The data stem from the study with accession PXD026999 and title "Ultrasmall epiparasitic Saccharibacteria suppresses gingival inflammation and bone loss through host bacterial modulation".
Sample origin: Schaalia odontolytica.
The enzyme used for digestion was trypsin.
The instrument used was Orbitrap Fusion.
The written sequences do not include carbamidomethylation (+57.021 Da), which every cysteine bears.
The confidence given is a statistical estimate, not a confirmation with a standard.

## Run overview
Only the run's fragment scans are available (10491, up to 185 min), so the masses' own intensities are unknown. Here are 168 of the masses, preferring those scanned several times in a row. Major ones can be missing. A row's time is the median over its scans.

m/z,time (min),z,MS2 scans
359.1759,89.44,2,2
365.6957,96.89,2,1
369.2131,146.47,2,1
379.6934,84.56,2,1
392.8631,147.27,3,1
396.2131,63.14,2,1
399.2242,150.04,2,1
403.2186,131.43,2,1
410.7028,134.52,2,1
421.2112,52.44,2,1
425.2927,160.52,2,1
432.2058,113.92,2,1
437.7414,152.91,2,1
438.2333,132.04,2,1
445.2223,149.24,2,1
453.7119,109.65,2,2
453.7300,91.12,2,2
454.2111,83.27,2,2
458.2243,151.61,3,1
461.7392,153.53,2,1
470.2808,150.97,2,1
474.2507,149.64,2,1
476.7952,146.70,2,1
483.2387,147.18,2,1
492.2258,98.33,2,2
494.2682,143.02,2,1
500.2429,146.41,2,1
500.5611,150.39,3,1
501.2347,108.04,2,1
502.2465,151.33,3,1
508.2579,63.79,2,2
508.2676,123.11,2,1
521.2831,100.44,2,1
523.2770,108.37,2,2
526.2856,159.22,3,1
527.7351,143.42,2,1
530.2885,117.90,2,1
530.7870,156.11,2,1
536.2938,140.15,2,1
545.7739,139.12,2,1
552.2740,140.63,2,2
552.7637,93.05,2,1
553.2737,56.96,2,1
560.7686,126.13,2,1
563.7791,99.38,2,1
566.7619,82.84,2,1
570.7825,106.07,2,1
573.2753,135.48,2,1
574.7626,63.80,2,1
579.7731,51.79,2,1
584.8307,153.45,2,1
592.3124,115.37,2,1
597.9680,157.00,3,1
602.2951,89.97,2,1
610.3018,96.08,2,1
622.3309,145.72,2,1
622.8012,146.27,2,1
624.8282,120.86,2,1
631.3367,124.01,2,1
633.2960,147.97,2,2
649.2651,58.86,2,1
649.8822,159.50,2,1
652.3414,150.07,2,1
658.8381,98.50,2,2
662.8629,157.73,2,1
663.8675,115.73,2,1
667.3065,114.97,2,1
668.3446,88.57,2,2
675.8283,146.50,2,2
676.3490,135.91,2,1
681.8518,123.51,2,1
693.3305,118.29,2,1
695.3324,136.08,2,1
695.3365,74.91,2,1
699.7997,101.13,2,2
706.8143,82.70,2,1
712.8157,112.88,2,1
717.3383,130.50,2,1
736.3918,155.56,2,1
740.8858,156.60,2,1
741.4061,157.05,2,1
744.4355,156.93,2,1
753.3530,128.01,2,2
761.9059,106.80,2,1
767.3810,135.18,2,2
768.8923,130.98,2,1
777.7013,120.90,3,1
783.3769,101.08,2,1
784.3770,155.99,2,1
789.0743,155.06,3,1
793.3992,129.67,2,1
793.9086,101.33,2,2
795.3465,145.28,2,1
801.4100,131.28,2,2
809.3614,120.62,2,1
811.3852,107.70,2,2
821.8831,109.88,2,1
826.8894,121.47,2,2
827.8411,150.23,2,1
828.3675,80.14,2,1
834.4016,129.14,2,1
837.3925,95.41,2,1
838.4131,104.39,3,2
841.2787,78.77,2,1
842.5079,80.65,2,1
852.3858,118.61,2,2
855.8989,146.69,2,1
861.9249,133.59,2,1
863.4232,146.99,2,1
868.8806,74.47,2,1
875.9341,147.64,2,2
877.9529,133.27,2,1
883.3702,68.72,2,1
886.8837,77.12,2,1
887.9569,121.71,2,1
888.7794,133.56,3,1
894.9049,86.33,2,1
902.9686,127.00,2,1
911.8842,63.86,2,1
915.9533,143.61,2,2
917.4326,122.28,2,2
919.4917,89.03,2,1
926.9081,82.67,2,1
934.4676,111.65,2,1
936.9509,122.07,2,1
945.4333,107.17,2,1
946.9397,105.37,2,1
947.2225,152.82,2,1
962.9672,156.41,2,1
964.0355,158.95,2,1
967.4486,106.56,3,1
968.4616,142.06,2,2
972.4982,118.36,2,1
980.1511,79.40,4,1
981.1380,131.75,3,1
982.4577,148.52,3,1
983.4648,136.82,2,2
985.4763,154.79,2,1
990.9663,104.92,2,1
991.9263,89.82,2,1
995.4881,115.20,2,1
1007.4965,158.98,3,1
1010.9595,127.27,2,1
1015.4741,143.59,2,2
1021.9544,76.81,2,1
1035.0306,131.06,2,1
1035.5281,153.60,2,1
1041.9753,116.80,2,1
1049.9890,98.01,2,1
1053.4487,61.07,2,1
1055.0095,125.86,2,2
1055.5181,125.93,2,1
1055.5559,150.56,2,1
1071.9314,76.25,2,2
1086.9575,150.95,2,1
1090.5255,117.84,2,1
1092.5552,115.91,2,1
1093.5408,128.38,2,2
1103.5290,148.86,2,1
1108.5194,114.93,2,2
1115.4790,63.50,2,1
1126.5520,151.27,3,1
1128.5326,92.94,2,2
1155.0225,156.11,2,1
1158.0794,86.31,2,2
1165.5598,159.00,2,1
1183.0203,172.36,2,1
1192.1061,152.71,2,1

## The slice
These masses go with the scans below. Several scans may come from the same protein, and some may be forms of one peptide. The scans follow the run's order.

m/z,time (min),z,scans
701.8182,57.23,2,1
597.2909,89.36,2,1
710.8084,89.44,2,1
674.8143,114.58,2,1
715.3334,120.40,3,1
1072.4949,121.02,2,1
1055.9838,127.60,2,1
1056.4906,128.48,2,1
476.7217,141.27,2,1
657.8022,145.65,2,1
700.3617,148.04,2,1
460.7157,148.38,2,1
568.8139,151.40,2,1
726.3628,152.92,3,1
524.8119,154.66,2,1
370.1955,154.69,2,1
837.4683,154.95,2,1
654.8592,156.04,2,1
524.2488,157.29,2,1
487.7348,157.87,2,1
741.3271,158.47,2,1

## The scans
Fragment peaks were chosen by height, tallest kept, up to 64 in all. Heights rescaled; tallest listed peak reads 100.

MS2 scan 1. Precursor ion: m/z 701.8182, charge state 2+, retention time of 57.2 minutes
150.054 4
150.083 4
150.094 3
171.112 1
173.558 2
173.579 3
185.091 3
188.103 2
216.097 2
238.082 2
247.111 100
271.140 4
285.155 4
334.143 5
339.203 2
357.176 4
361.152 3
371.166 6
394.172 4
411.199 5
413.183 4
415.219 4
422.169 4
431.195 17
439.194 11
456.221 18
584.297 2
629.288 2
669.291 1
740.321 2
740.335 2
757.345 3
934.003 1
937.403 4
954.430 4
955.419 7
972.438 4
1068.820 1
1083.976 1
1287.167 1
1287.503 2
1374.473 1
First choice: NTPTSNTQGAPSPM
Certainty: high
Other candidates: none
Source protein: Phosphoribosyl-ATP diphosphatase (APY09_07575, A0A0V8RQT3)
What each peak is:
y2 247.111
y3 334.143
y4 431.195
b2 216.097
b10 972.438
y4-H2O 413.183
b10-H2O 954.430
b10-NH3 955.419
a2 188.103
a3 285.155
internal-PS 185.091
internal-PTSNTQ 629.288

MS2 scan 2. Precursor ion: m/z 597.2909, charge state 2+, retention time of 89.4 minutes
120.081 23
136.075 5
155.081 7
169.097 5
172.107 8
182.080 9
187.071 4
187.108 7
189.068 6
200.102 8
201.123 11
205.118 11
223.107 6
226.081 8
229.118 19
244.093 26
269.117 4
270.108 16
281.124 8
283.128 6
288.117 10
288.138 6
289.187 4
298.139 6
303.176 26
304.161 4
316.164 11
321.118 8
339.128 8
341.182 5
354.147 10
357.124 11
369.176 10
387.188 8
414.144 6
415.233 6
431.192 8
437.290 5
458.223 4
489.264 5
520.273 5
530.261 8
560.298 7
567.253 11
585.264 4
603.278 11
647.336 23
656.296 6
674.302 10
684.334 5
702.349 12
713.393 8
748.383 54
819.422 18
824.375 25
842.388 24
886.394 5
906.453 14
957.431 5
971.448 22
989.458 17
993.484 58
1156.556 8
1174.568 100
First choice: ADTVATDPAFVS
Certainty: very high
Other candidates: none
Source protein: Multifunctional fusion protein (cpfC, A0A857AAK7)
What each peak is:
y2 205.118
y5 520.273
y9 906.453
b2 187.071
b3 288.117
b4 387.188
b5 458.223
b7 674.302
b9 842.388
b10 989.458
y2-H2O 187.108
b3-H2O 270.108
b4-H2O 369.176
b7-H2O 656.296
b9-H2O 824.375
b10-H2O 971.448
internal-PAF 316.164
internal-PAFV 415.233
internal-DPAF 431.192
F immonium 120.081

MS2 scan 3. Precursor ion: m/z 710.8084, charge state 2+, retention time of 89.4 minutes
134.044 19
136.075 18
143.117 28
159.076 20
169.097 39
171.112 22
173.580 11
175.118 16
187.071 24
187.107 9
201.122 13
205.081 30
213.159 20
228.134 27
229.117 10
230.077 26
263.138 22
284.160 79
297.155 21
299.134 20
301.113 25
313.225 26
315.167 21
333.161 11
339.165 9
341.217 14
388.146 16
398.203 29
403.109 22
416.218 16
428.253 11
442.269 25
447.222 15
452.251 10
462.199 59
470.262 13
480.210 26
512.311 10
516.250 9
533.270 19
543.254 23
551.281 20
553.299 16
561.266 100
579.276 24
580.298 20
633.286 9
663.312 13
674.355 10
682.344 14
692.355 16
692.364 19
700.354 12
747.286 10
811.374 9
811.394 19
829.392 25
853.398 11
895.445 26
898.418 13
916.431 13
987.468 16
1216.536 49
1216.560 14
First choice: GLGLETEESANDAD
Certainty: very high
Other candidates: none
Source protein: Phosphoribosyl-ATP diphosphatase (APY09_07575, A0A0V8RQT3)
What each peak is:
y1 134.044
y2 205.081
b2 171.112
b3 228.134
b4 341.217
b5 470.262
b7 700.354
b8 829.392
b9 916.431
b10 987.468
b12 1216.536
y2-H2O 187.071
b5-H2O 452.251
b6-H2O 553.299
b7-H2O 682.344
b8-H2O 811.374
b9-H2O 898.418
a2 143.117
a4 313.225
a5 442.269
internal-AND 301.113
internal-SAND 388.146

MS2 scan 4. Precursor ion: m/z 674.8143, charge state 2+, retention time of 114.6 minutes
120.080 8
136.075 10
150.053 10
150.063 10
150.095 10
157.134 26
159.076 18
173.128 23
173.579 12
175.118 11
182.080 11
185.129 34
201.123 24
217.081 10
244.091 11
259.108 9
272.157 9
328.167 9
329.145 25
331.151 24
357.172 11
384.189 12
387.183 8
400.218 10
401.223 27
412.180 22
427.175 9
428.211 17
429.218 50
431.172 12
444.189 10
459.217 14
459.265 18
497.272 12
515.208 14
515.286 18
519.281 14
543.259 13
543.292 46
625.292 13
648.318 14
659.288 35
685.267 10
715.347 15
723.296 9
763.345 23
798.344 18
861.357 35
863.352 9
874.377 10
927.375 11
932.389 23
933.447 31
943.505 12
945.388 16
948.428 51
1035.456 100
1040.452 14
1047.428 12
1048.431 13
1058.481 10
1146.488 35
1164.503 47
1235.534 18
First choice: LAESGQDESGLDK
Certainty: very high
Other candidates: none
Source protein: Ribosome-binding ATPase YchF (ychF, A0A0V8RXS8)
What each peak is:
y5 519.281
y6 648.318
y7 763.345
y9 948.428
y10 1035.456
y11 1164.503
y12 1235.534
b2 185.129
y8-NH3 874.377
y11-H2O 1146.488
a2 157.134

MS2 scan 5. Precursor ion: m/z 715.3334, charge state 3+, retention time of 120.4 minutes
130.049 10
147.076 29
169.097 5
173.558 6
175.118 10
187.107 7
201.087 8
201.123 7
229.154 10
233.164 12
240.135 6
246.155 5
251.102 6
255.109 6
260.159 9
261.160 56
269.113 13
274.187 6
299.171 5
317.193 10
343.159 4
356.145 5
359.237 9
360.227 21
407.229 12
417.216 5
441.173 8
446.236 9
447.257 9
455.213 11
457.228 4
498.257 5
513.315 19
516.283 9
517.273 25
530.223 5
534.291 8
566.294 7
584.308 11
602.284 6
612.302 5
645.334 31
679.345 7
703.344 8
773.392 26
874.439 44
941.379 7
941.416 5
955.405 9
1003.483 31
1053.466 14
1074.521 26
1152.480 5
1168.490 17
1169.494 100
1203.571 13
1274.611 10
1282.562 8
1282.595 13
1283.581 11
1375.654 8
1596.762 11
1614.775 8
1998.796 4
First choice: GGSAADAPAATAEAETQQAEAAR
Certainty: very high
Other candidates: none
Source protein: ATPase (APY09_06425, A0A0V8RSM2)
What each peak is:
y1 175.118
y2 246.155
y3 317.193
y4 446.236
y5 517.273
y6 645.334
y7 773.392
y8 874.439
y9 1003.483
y10 1074.521
y11 1203.571
y11²⁺ 602.284
y12 1274.611
y13 1375.654
y16 1614.775
b7 530.223
y16-H2O 1596.762
b4-H2O 255.109
b6-H2O 441.173
internal-APA 240.135
internal-AEAA 343.159

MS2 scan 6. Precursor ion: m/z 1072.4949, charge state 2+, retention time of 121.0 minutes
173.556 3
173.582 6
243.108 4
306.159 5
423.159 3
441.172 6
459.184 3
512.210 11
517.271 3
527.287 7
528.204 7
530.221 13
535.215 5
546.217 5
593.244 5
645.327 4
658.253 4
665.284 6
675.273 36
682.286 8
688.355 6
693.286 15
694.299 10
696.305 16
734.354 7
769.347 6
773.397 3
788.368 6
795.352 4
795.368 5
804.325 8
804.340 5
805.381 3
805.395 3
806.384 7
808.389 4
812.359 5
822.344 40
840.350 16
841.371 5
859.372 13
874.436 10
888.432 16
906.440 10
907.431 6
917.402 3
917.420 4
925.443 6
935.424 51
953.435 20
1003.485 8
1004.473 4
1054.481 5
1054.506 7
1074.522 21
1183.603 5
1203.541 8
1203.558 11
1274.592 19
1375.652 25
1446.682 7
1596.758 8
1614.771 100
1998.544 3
Same neutral mass as scan 5, at another charge. The peaks in common include scan 5's y7, y8, y9, y10, y11, y12, y13 and y16.
First choice: GGSAADAPAATAEAETQQAEAAR
Certainty: very high
Other candidates: none
Source protein: ATPase (APY09_06425, A0A0V8RSM2)
What each peak is:
y5 517.271
y6 645.327
y7 773.397
y8 874.436
y9 1003.485
y10 1074.522
y11 1203.558
y12 1274.592
y13 1375.652
y14 1446.682
y16 1614.771
b6 459.184
b7 530.221
b10 769.347
y16-H2O 1596.758
b6-H2O 441.172
b7-H2O 512.210

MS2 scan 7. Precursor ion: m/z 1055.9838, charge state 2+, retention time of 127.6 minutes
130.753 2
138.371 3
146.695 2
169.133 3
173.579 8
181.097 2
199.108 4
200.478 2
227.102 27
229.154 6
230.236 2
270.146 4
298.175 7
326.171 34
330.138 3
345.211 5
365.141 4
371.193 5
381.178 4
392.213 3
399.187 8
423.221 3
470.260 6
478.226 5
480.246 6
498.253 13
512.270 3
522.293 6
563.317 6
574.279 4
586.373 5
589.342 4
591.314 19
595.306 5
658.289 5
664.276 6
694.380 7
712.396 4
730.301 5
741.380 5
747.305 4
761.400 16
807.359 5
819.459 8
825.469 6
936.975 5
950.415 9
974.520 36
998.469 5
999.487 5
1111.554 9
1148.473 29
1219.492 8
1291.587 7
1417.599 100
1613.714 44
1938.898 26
First choice: TAPEVPVPTAPEEEGSEDEK
Certainty: high
Other candidates: none
Source protein: Glycerol acyltransferase (APY09_07040, A0A0V8RT17)
What each peak is:
y6 664.276
y10 1148.473
y11 1219.492
y13 1417.599
y15 1613.714
y15²⁺ 807.359
y18 1938.898
b3 270.146
b4 399.187
b5 498.253
b6 595.306
b7 694.380
b4-H2O 381.178
b5-H2O 480.246
a4 371.193
a5 470.260
internal-PT-H2O 181.097
internal-PT 199.108
internal-PE 227.102
internal-VPT 298.175
internal-PEV 326.171
internal-PEVP 423.221
internal-PEVPV 522.293
internal-PVPTAP 563.317

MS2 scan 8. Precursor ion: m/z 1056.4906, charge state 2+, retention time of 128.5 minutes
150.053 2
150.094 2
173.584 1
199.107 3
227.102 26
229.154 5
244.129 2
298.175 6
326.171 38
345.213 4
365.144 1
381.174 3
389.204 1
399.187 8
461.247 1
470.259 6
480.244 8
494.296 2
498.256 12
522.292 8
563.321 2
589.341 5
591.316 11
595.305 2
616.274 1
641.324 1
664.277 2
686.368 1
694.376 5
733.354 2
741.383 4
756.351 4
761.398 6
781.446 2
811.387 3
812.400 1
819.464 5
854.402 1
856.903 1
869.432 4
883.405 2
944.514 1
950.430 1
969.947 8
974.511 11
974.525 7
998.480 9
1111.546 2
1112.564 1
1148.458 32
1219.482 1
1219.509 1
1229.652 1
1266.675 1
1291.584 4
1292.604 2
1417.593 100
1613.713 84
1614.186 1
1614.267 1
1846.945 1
First choice: TAPEVPVPTAPEEEGSEDEK isolated at M+1
Certainty: high
Other candidates: none
Source protein: Glycerol acyltransferase (APY09_07040, A0A0V8RT17)
What each peak is:
y6 664.277
y10 1148.458
y13 1417.593
y15 1613.713
y16²⁺ 856.903
y18²⁺ 969.947
b4 399.187
b5 498.256
b6 595.305
b7 694.376
b4-H2O 381.174
b5-H2O 480.244
a5 470.259
internal-PT 199.107
internal-PE 227.102
internal-VPT 298.175
internal-PEV 326.171
internal-PEVPV 522.292
internal-PVPTAP 563.321

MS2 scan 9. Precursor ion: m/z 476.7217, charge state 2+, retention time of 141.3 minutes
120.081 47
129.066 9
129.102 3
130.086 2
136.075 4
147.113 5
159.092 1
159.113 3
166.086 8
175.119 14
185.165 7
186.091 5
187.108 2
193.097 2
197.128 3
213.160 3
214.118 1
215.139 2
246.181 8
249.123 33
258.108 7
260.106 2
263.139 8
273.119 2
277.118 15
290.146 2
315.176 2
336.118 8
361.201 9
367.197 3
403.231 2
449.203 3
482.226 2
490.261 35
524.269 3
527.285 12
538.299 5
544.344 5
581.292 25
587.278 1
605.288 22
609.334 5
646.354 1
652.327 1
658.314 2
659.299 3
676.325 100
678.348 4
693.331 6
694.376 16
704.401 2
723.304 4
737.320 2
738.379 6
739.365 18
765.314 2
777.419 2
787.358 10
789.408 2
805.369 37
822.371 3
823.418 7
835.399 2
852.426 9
First choice: FEADSLDR
Certainty: very high
Other candidates: none
Source protein: Multifunctional fusion protein (cpfC, A0A857AAK7)
What each peak is:
y1 175.119
y2 290.146
y3 403.231
y4 490.261
y5 605.288
y6 676.325
y7 805.369
b2 277.118
y2-NH3 273.119
y5-H2O 587.278
y6-H2O 658.314
y6-NH3 659.299
y7-H2O 787.358
a2 249.123
F immonium 120.081

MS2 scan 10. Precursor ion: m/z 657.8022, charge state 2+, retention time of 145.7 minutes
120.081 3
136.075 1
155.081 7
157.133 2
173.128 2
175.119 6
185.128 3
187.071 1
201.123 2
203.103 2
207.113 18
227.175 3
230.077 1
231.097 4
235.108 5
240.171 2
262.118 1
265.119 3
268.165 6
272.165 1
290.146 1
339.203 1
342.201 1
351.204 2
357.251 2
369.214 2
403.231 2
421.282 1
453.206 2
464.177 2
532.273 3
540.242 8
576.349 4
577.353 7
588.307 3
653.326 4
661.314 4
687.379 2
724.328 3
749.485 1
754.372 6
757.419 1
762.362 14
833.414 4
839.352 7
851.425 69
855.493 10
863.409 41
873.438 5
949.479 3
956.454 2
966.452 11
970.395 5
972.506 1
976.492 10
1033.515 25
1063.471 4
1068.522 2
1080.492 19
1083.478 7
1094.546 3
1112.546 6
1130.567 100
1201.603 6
First choice: SFNDPTLSYDR
Certainty: very high
Other candidates: none
Source protein: Phosphoribosyl-ATP diphosphatase (APY09_07575, A0A0V8RQT3)
What each peak is:
y1 175.119
y2 290.146
y3 453.206
y4 540.242
y5 653.326
y6 754.372
y7 851.425
y8 966.452
y9 1080.492
b2 235.108
b4 464.177
y7-H2O 833.414
y9-NH3 1063.471
a2 207.113
F immonium 120.081
Y immonium 136.075

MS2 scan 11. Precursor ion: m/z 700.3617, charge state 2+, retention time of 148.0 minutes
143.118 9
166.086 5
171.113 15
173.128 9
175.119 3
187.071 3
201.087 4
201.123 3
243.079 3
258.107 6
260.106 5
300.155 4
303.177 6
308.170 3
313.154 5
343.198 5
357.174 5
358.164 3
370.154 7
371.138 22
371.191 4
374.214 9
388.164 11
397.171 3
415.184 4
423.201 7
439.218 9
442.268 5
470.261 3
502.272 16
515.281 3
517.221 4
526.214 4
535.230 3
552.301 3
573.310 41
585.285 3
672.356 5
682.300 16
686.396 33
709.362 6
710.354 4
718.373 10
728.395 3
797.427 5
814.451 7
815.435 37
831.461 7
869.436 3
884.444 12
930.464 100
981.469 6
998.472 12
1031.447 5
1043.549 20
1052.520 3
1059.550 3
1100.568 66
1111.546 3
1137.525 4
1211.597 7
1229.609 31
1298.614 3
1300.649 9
First choice: VAEGLDELAQAGAR
Certainty: very high
Other candidates: none
Source protein: Multifunctional fusion protein (cpfC, A0A857AAK7)
What each peak is:
y1 175.119
y3 303.177
y4 374.214
y5 502.272
y6 573.310
y7 686.396
y8 815.435
y9 930.464
y10 1043.549
y11 1100.568
y12 1229.609
y13 1300.649
b2 171.113
b3 300.155
b4 357.174
b5 470.261
b6 585.285
y8-H2O 797.427
y12-H2O 1211.597
a2 143.118
a5 442.268
internal-EG 187.071
internal-AE 201.087
internal-AEG 258.107
internal-AEGL 371.191
internal-EGLD 415.184

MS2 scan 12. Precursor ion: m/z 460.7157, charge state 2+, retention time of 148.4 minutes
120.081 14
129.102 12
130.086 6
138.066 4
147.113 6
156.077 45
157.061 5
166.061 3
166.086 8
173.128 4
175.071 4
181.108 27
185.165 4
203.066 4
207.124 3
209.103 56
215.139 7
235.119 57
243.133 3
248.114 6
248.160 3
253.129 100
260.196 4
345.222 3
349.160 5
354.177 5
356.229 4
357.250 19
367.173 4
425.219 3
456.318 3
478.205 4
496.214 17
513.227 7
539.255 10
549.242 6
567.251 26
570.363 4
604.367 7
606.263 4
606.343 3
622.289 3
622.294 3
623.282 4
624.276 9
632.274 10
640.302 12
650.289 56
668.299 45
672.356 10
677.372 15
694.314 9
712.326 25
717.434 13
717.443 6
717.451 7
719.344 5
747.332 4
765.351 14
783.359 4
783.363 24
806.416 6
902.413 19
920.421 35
First choice: HAGTEATPH
Certainty: very high
Other candidates: none
Source protein: Multifunctional fusion protein (cpfC, A0A857AAK7)
What each peak is:
y1 156.077
y2 253.129
y3 354.177
y7 712.326
y8 783.363
b2 209.103
b4 367.173
b5 496.214
b6 567.251
b7 668.299
b8 765.351
y1-H2O 138.066
y2-H2O 235.119
y7-H2O 694.314
b3-H2O 248.114
b4-H2O 349.160
b5-H2O 478.205
b6-H2O 549.242
b7-H2O 650.289
a2 181.108
a6 539.255
a7 640.302
precursor 920.421

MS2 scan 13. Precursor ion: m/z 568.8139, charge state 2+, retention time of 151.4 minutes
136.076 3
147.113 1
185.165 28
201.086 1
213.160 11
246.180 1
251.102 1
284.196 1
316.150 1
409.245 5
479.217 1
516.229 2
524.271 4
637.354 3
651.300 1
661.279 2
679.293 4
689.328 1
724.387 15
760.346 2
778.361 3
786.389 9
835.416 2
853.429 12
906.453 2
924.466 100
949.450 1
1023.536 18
First choice: IVAESLDYVK
Certainty: very high
Other candidates: none
Source protein: Multifunctional fusion protein (cpfC, A0A857AAK7)
What each peak is:
y1 147.113
y2 246.180
y3 409.245
y4 524.271
y5 637.354
y6 724.387
y7 853.429
y8 924.466
y9 1023.536
b2 213.160
b3 284.196
y7-H2O 835.416
y8-H2O 906.453
a2 185.165
internal-AE 201.086
internal-SLD 316.150
Y immonium 136.076

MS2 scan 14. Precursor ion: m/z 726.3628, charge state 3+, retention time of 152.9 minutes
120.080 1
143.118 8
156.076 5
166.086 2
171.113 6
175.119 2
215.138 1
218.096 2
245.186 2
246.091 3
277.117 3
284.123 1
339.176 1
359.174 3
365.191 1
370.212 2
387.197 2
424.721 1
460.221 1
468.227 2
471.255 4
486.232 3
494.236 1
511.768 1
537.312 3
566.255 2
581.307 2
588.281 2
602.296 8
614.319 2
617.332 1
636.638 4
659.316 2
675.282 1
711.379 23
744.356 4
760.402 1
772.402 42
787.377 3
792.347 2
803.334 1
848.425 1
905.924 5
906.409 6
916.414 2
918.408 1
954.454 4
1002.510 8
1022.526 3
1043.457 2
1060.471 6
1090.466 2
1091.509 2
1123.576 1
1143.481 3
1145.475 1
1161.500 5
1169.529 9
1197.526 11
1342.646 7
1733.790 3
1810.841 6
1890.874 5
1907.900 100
First choice: AVVPPEQNPENPGHPAGVPDR
Certainty: very high
Other candidates: none
Source protein: Multifunctional fusion protein (cpfC, A0A857AAK7)
What each peak is:
y1 175.119
y3 387.197
y6 614.319
y7 711.379
y8 848.425
y8²⁺ 424.721
y10 1002.510
y13 1342.646
y17 1810.841
y17²⁺ 905.924
y18 1907.900
y18²⁺ 954.454
y18³⁺ 636.638
b2 171.113
y18-NH3 1890.874
a2 143.118
internal-PPEQN 566.255

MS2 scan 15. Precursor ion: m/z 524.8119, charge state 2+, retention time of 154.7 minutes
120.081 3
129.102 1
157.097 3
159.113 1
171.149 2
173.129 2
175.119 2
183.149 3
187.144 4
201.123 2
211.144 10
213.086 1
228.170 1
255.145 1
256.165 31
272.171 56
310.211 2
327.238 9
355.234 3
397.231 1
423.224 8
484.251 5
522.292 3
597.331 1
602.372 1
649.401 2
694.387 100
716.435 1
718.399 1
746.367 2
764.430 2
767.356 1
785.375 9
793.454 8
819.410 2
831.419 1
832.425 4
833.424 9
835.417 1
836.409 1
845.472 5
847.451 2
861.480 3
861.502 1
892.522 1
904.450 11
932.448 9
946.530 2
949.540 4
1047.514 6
First choice: VGVVPLPDPR
Certainty: very high
Other candidates: none
Source protein: Ribosome-binding ATPase YchF (ychF, A0A0V8RXS8)
What each peak is:
y1 175.119
y2 272.171
y4 484.251
y5 597.331
y6 694.387
y7 793.454
y7²⁺ 397.231
y8 892.522
y9 949.540
b2 157.097
b3 256.165
b4 355.234
y2-NH3 255.145
a2 129.102
a3 228.170
a4 327.238
internal-PL-CO 183.149
internal-PL 211.144
internal-PD 213.086
internal-VPL 310.211
internal-PLPD 423.224

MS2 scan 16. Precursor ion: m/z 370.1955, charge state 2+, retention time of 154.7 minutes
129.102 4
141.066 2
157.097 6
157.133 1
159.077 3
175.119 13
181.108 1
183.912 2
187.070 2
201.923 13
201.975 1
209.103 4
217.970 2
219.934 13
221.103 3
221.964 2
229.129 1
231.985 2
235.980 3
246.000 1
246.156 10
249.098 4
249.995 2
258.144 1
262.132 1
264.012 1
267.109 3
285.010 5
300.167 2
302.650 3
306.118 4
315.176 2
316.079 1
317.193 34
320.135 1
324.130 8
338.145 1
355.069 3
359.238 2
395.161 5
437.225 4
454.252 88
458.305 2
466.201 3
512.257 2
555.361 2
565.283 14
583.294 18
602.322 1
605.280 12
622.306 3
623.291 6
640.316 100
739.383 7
First choice: VGEHAAR
Certainty: very high
Other candidates: none
Source protein: Multifunctional fusion protein (cpfC, A0A857AAK7)
What each peak is:
y1 175.119
y2 246.156
y3 317.193
y4 454.252
y5 583.294
y6 640.316
b2 157.097
y2-NH3 229.129
y3-NH3 300.167
y4-NH3 437.225
y6-H2O 622.306
y6-NH3 623.291
a2 129.102
a3 258.144
precursor 739.383
internal-GE-CO 159.077
internal-HA-CO 181.108
internal-GE 187.070
internal-HA 209.103
internal-EH-H2O 249.098
internal-EH 267.109
internal-GEH-H2O 306.118
internal-EHA-H2O 320.135
internal-GEH 324.130
internal-EHA 338.145

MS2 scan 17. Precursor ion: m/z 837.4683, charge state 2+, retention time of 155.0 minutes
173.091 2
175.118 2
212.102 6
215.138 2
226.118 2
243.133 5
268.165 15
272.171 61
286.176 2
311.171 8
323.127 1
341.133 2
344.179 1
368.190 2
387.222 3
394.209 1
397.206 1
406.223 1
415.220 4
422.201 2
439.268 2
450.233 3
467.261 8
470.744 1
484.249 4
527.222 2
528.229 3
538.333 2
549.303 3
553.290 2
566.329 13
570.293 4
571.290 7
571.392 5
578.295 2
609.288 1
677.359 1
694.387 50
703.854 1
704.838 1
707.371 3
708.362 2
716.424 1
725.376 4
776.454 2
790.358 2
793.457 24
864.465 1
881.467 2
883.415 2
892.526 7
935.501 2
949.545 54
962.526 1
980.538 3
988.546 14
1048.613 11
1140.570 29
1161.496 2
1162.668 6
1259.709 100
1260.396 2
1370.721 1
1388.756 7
Relative to scan 15, the neutral mass is about 625.31 Da heavier. Recurring here: that scan's y1, y2, y4, y6, y7, y8 and y9. Shifted by that mass: scan 15's b3 to 881.467 (b9 here), b4 to 980.538 (b10 here).
First choice: ATIEPNVGVVPLPDPR
Certainty: very high
Other candidates: none
Source protein: Ribosome-binding ATPase YchF (ychF, A0A0V8RXS8)
What each peak is:
y1 175.118
y2 272.171
y4 484.249
y6 694.387
y7 793.457
y8 892.526
y9 949.545
y10 1048.613
y11 1162.668
y12 1259.709
y13 1388.756
b2 173.091
b3 286.176
b4 415.220
b7 725.376
b9 881.467
b10 980.538
y6-NH3 677.359
b3-H2O 268.165
b4-H2O 397.206
b6-NH3 609.288
b7-H2O 707.371
b7-NH3 708.362
b10-H2O 962.526
a4 387.222
internal-PN 212.102
internal-TI 215.138
internal-IE 243.133
internal-PNV 311.171
internal-TIE 344.179
internal-PNVG 368.190
internal-PNVGV 467.261
internal-PNVGVV 566.329

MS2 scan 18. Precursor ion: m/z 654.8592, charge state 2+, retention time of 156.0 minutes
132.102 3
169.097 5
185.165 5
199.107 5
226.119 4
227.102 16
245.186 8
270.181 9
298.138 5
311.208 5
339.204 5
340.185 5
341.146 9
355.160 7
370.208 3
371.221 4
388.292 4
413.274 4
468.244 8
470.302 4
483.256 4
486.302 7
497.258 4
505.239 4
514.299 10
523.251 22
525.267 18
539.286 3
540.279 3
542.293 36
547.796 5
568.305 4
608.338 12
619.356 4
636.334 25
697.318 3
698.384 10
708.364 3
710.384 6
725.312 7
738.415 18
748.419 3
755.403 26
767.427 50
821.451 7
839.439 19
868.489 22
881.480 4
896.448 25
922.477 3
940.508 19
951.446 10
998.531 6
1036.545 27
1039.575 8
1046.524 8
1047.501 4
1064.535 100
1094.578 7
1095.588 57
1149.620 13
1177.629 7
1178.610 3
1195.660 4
First choice: GKENIPAEGPAIL
Certainty: very high
Other candidates: none
Source protein: Glycerol acyltransferase (APY09_07040, A0A0V8RT17)
What each peak is:
y1 132.102
y2 245.186
y4 413.274
y5 470.302
y8 767.427
b5 542.293
b7 710.384
b8 839.439
b9 896.448
b10²⁺ 497.258
b11 1064.535
b12 1177.629
b2-NH3 169.097
b3-NH3 298.138
b5-NH3 525.267
b11-H2O 1046.524
b11-NH3 1047.501
a5 514.299
a11 1036.545
a12 1149.620
internal-GPA 226.119
internal-GPAI 339.204
internal-PAEG 355.160
internal-PAEGPA 523.251

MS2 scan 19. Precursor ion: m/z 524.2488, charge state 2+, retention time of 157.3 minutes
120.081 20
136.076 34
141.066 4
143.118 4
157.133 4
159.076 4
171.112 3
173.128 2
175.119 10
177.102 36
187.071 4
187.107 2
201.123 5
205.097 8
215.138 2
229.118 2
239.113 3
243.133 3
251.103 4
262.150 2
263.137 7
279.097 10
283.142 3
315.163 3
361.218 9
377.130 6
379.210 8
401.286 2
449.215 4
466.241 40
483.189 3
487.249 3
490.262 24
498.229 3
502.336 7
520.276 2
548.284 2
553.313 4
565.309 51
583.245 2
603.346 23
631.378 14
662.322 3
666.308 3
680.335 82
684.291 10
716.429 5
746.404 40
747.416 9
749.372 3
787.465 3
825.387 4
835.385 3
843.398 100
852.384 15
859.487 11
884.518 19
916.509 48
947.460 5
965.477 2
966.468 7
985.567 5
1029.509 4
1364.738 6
First choice: GFYDVSGFR
Certainty: very high
Other candidates: none
Source protein: Multifunctional fusion protein (cpfC, A0A857AAK7)
What each peak is:
y1 175.119
y3 379.210
y4 466.241
y5 565.309
y6 680.335
y7 843.398
b2 205.097
b4 483.189
y4-NH3 449.215
y5-NH3 548.284
y6-H2O 662.322
y7-H2O 825.387
a2 177.102
internal-VS 187.107
internal-YD-CO 251.103
internal-YD 279.097
F immonium 120.081
Y immonium 136.076

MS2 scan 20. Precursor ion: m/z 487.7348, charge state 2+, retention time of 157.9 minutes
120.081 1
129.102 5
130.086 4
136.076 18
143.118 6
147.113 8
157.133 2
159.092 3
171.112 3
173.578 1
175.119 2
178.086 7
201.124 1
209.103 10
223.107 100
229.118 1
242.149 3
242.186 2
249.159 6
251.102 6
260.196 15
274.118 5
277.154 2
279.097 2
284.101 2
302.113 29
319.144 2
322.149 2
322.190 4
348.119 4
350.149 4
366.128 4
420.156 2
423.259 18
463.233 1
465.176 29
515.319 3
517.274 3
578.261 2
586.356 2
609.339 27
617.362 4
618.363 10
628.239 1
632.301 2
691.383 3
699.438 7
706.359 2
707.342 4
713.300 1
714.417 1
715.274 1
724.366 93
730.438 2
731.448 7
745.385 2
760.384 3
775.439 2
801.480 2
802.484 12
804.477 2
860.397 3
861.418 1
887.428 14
First choice: SYDWYLK
Certainty: very high
Other candidates: none
Source protein: Multifunctional fusion protein (cpfC, A0A857AAK7)
What each peak is:
y1 147.113
y2 260.196
y3 423.259
y4 609.339
y5 724.366
y6 887.428
b2 251.102
b3 366.128
b5 715.274
y1-H2O 129.102
y1-NH3 130.086
y2-H2O 242.186
y5-H2O 706.359
y5-NH3 707.342
b3-H2O 348.119
a2 223.107
internal-YL-CO 249.159
internal-DW-CO 274.118
internal-YL 277.154
internal-YD 279.097
internal-DW 302.113
internal-WY 350.149
internal-WYL 463.233
internal-YDW 465.176
internal-DWYL 578.261
internal-YDWY 628.239
Y immonium 136.076
W immonium 159.092

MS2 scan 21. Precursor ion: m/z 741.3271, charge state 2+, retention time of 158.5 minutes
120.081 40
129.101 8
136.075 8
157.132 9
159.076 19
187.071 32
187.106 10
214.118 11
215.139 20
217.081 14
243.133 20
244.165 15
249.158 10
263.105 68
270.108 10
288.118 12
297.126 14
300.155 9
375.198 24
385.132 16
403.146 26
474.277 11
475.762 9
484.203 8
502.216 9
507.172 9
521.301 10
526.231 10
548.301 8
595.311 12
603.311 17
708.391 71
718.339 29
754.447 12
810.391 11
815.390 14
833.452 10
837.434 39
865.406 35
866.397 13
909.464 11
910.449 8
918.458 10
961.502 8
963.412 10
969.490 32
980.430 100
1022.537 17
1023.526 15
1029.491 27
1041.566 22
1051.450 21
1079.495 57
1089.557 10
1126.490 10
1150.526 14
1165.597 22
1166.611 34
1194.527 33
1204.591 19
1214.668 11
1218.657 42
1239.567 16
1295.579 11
First choice: DATDVDFDEVNNK
Certainty: very high
Other candidates: none
Source protein: Multifunctional fusion protein (cpfC, A0A857AAK7)
What each peak is:
y3 375.198
y5 603.311
y6 718.339
y7 865.406
y8 980.430
y9 1079.495
y10 1194.527
y11 1295.579
b2 187.071
b3 288.118
b4 403.146
b5 502.216
y1-H2O 129.101
y8-NH3 963.412
b3-H2O 270.108
b4-H2O 385.132
b5-H2O 484.203
a2 159.076
internal-DFDE 507.172
F immonium 120.081

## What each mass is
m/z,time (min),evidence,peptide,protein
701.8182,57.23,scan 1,NTPTSNTQGAPSPM,Phosphoribosyl-ATP diphosphatase (A0A0V8RQT3)
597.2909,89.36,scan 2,ADTVATDPAFVS,cpfC
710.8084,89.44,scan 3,GLGLETEESANDAD,Phosphoribosyl-ATP diphosphatase (A0A0V8RQT3)
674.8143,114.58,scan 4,LAESGQDESGLDK,ychF
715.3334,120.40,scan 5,GGSAADAPAATAEAETQQAEAAR,ATPase (A0A0V8RSM2)
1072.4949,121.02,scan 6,GGSAADAPAATAEAETQQAEAAR,ATPase (A0A0V8RSM2)
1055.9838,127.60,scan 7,TAPEVPVPTAPEEEGSEDEK,Glycerol acyltransferase (A0A0V8RT17)
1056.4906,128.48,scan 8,TAPEVPVPTAPEEEGSEDEK isolated at M+1,Glycerol acyltransferase (A0A0V8RT17)
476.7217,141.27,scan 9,FEADSLDR,cpfC
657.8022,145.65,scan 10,SFNDPTLSYDR,Phosphoribosyl-ATP diphosphatase (A0A0V8RQT3)
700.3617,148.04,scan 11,VAEGLDELAQAGAR,cpfC
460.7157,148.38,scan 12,HAGTEATPH,cpfC
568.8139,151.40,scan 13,IVAESLDYVK,cpfC
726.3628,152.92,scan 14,AVVPPEQNPENPGHPAGVPDR,cpfC
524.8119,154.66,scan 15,VGVVPLPDPR,ychF
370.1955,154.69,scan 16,VGEHAAR,cpfC
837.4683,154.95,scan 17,ATIEPNVGVVPLPDPR,ychF
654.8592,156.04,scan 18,GKENIPAEGPAIL,Glycerol acyltransferase (A0A0V8RT17)
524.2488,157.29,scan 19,GFYDVSGFR,cpfC
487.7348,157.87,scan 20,SYDWYLK,cpfC
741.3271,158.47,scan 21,DATDVDFDEVNNK,cpfC

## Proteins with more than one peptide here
- Scans 1, 3 and 10: 3 peptides of Phosphoribosyl-ATP diphosphatase (APY09_07575, A0A0V8RQT3). These scans cover residues 5-18, 34-44 and 157-170 of its 170 residues.
- Scans 2, 9, 11, 12, 13, 14, 16, 19, 20 and 21: 10 peptides of Multifunctional fusion protein (cpfC, A0A857AAK7). These scans cover residues 90-103, 350-361, 449-476, 481-489, 502-514, 539-548, 556-564, 638-644 and 686-693 of its 734 residues.
- Scans 4, 15 and 17: 3 peptides of Ribosome-binding ATPase YchF (ychF, A0A0V8RXS8). These scans cover residues 35-50 and 253-265 of its 362 residues.
- Scans 7, 8 and 18: 2 peptides of Glycerol acyltransferase (APY09_07040, A0A0V8RT17). These scans cover residues 25-37 and 246-265 of its 270 residues.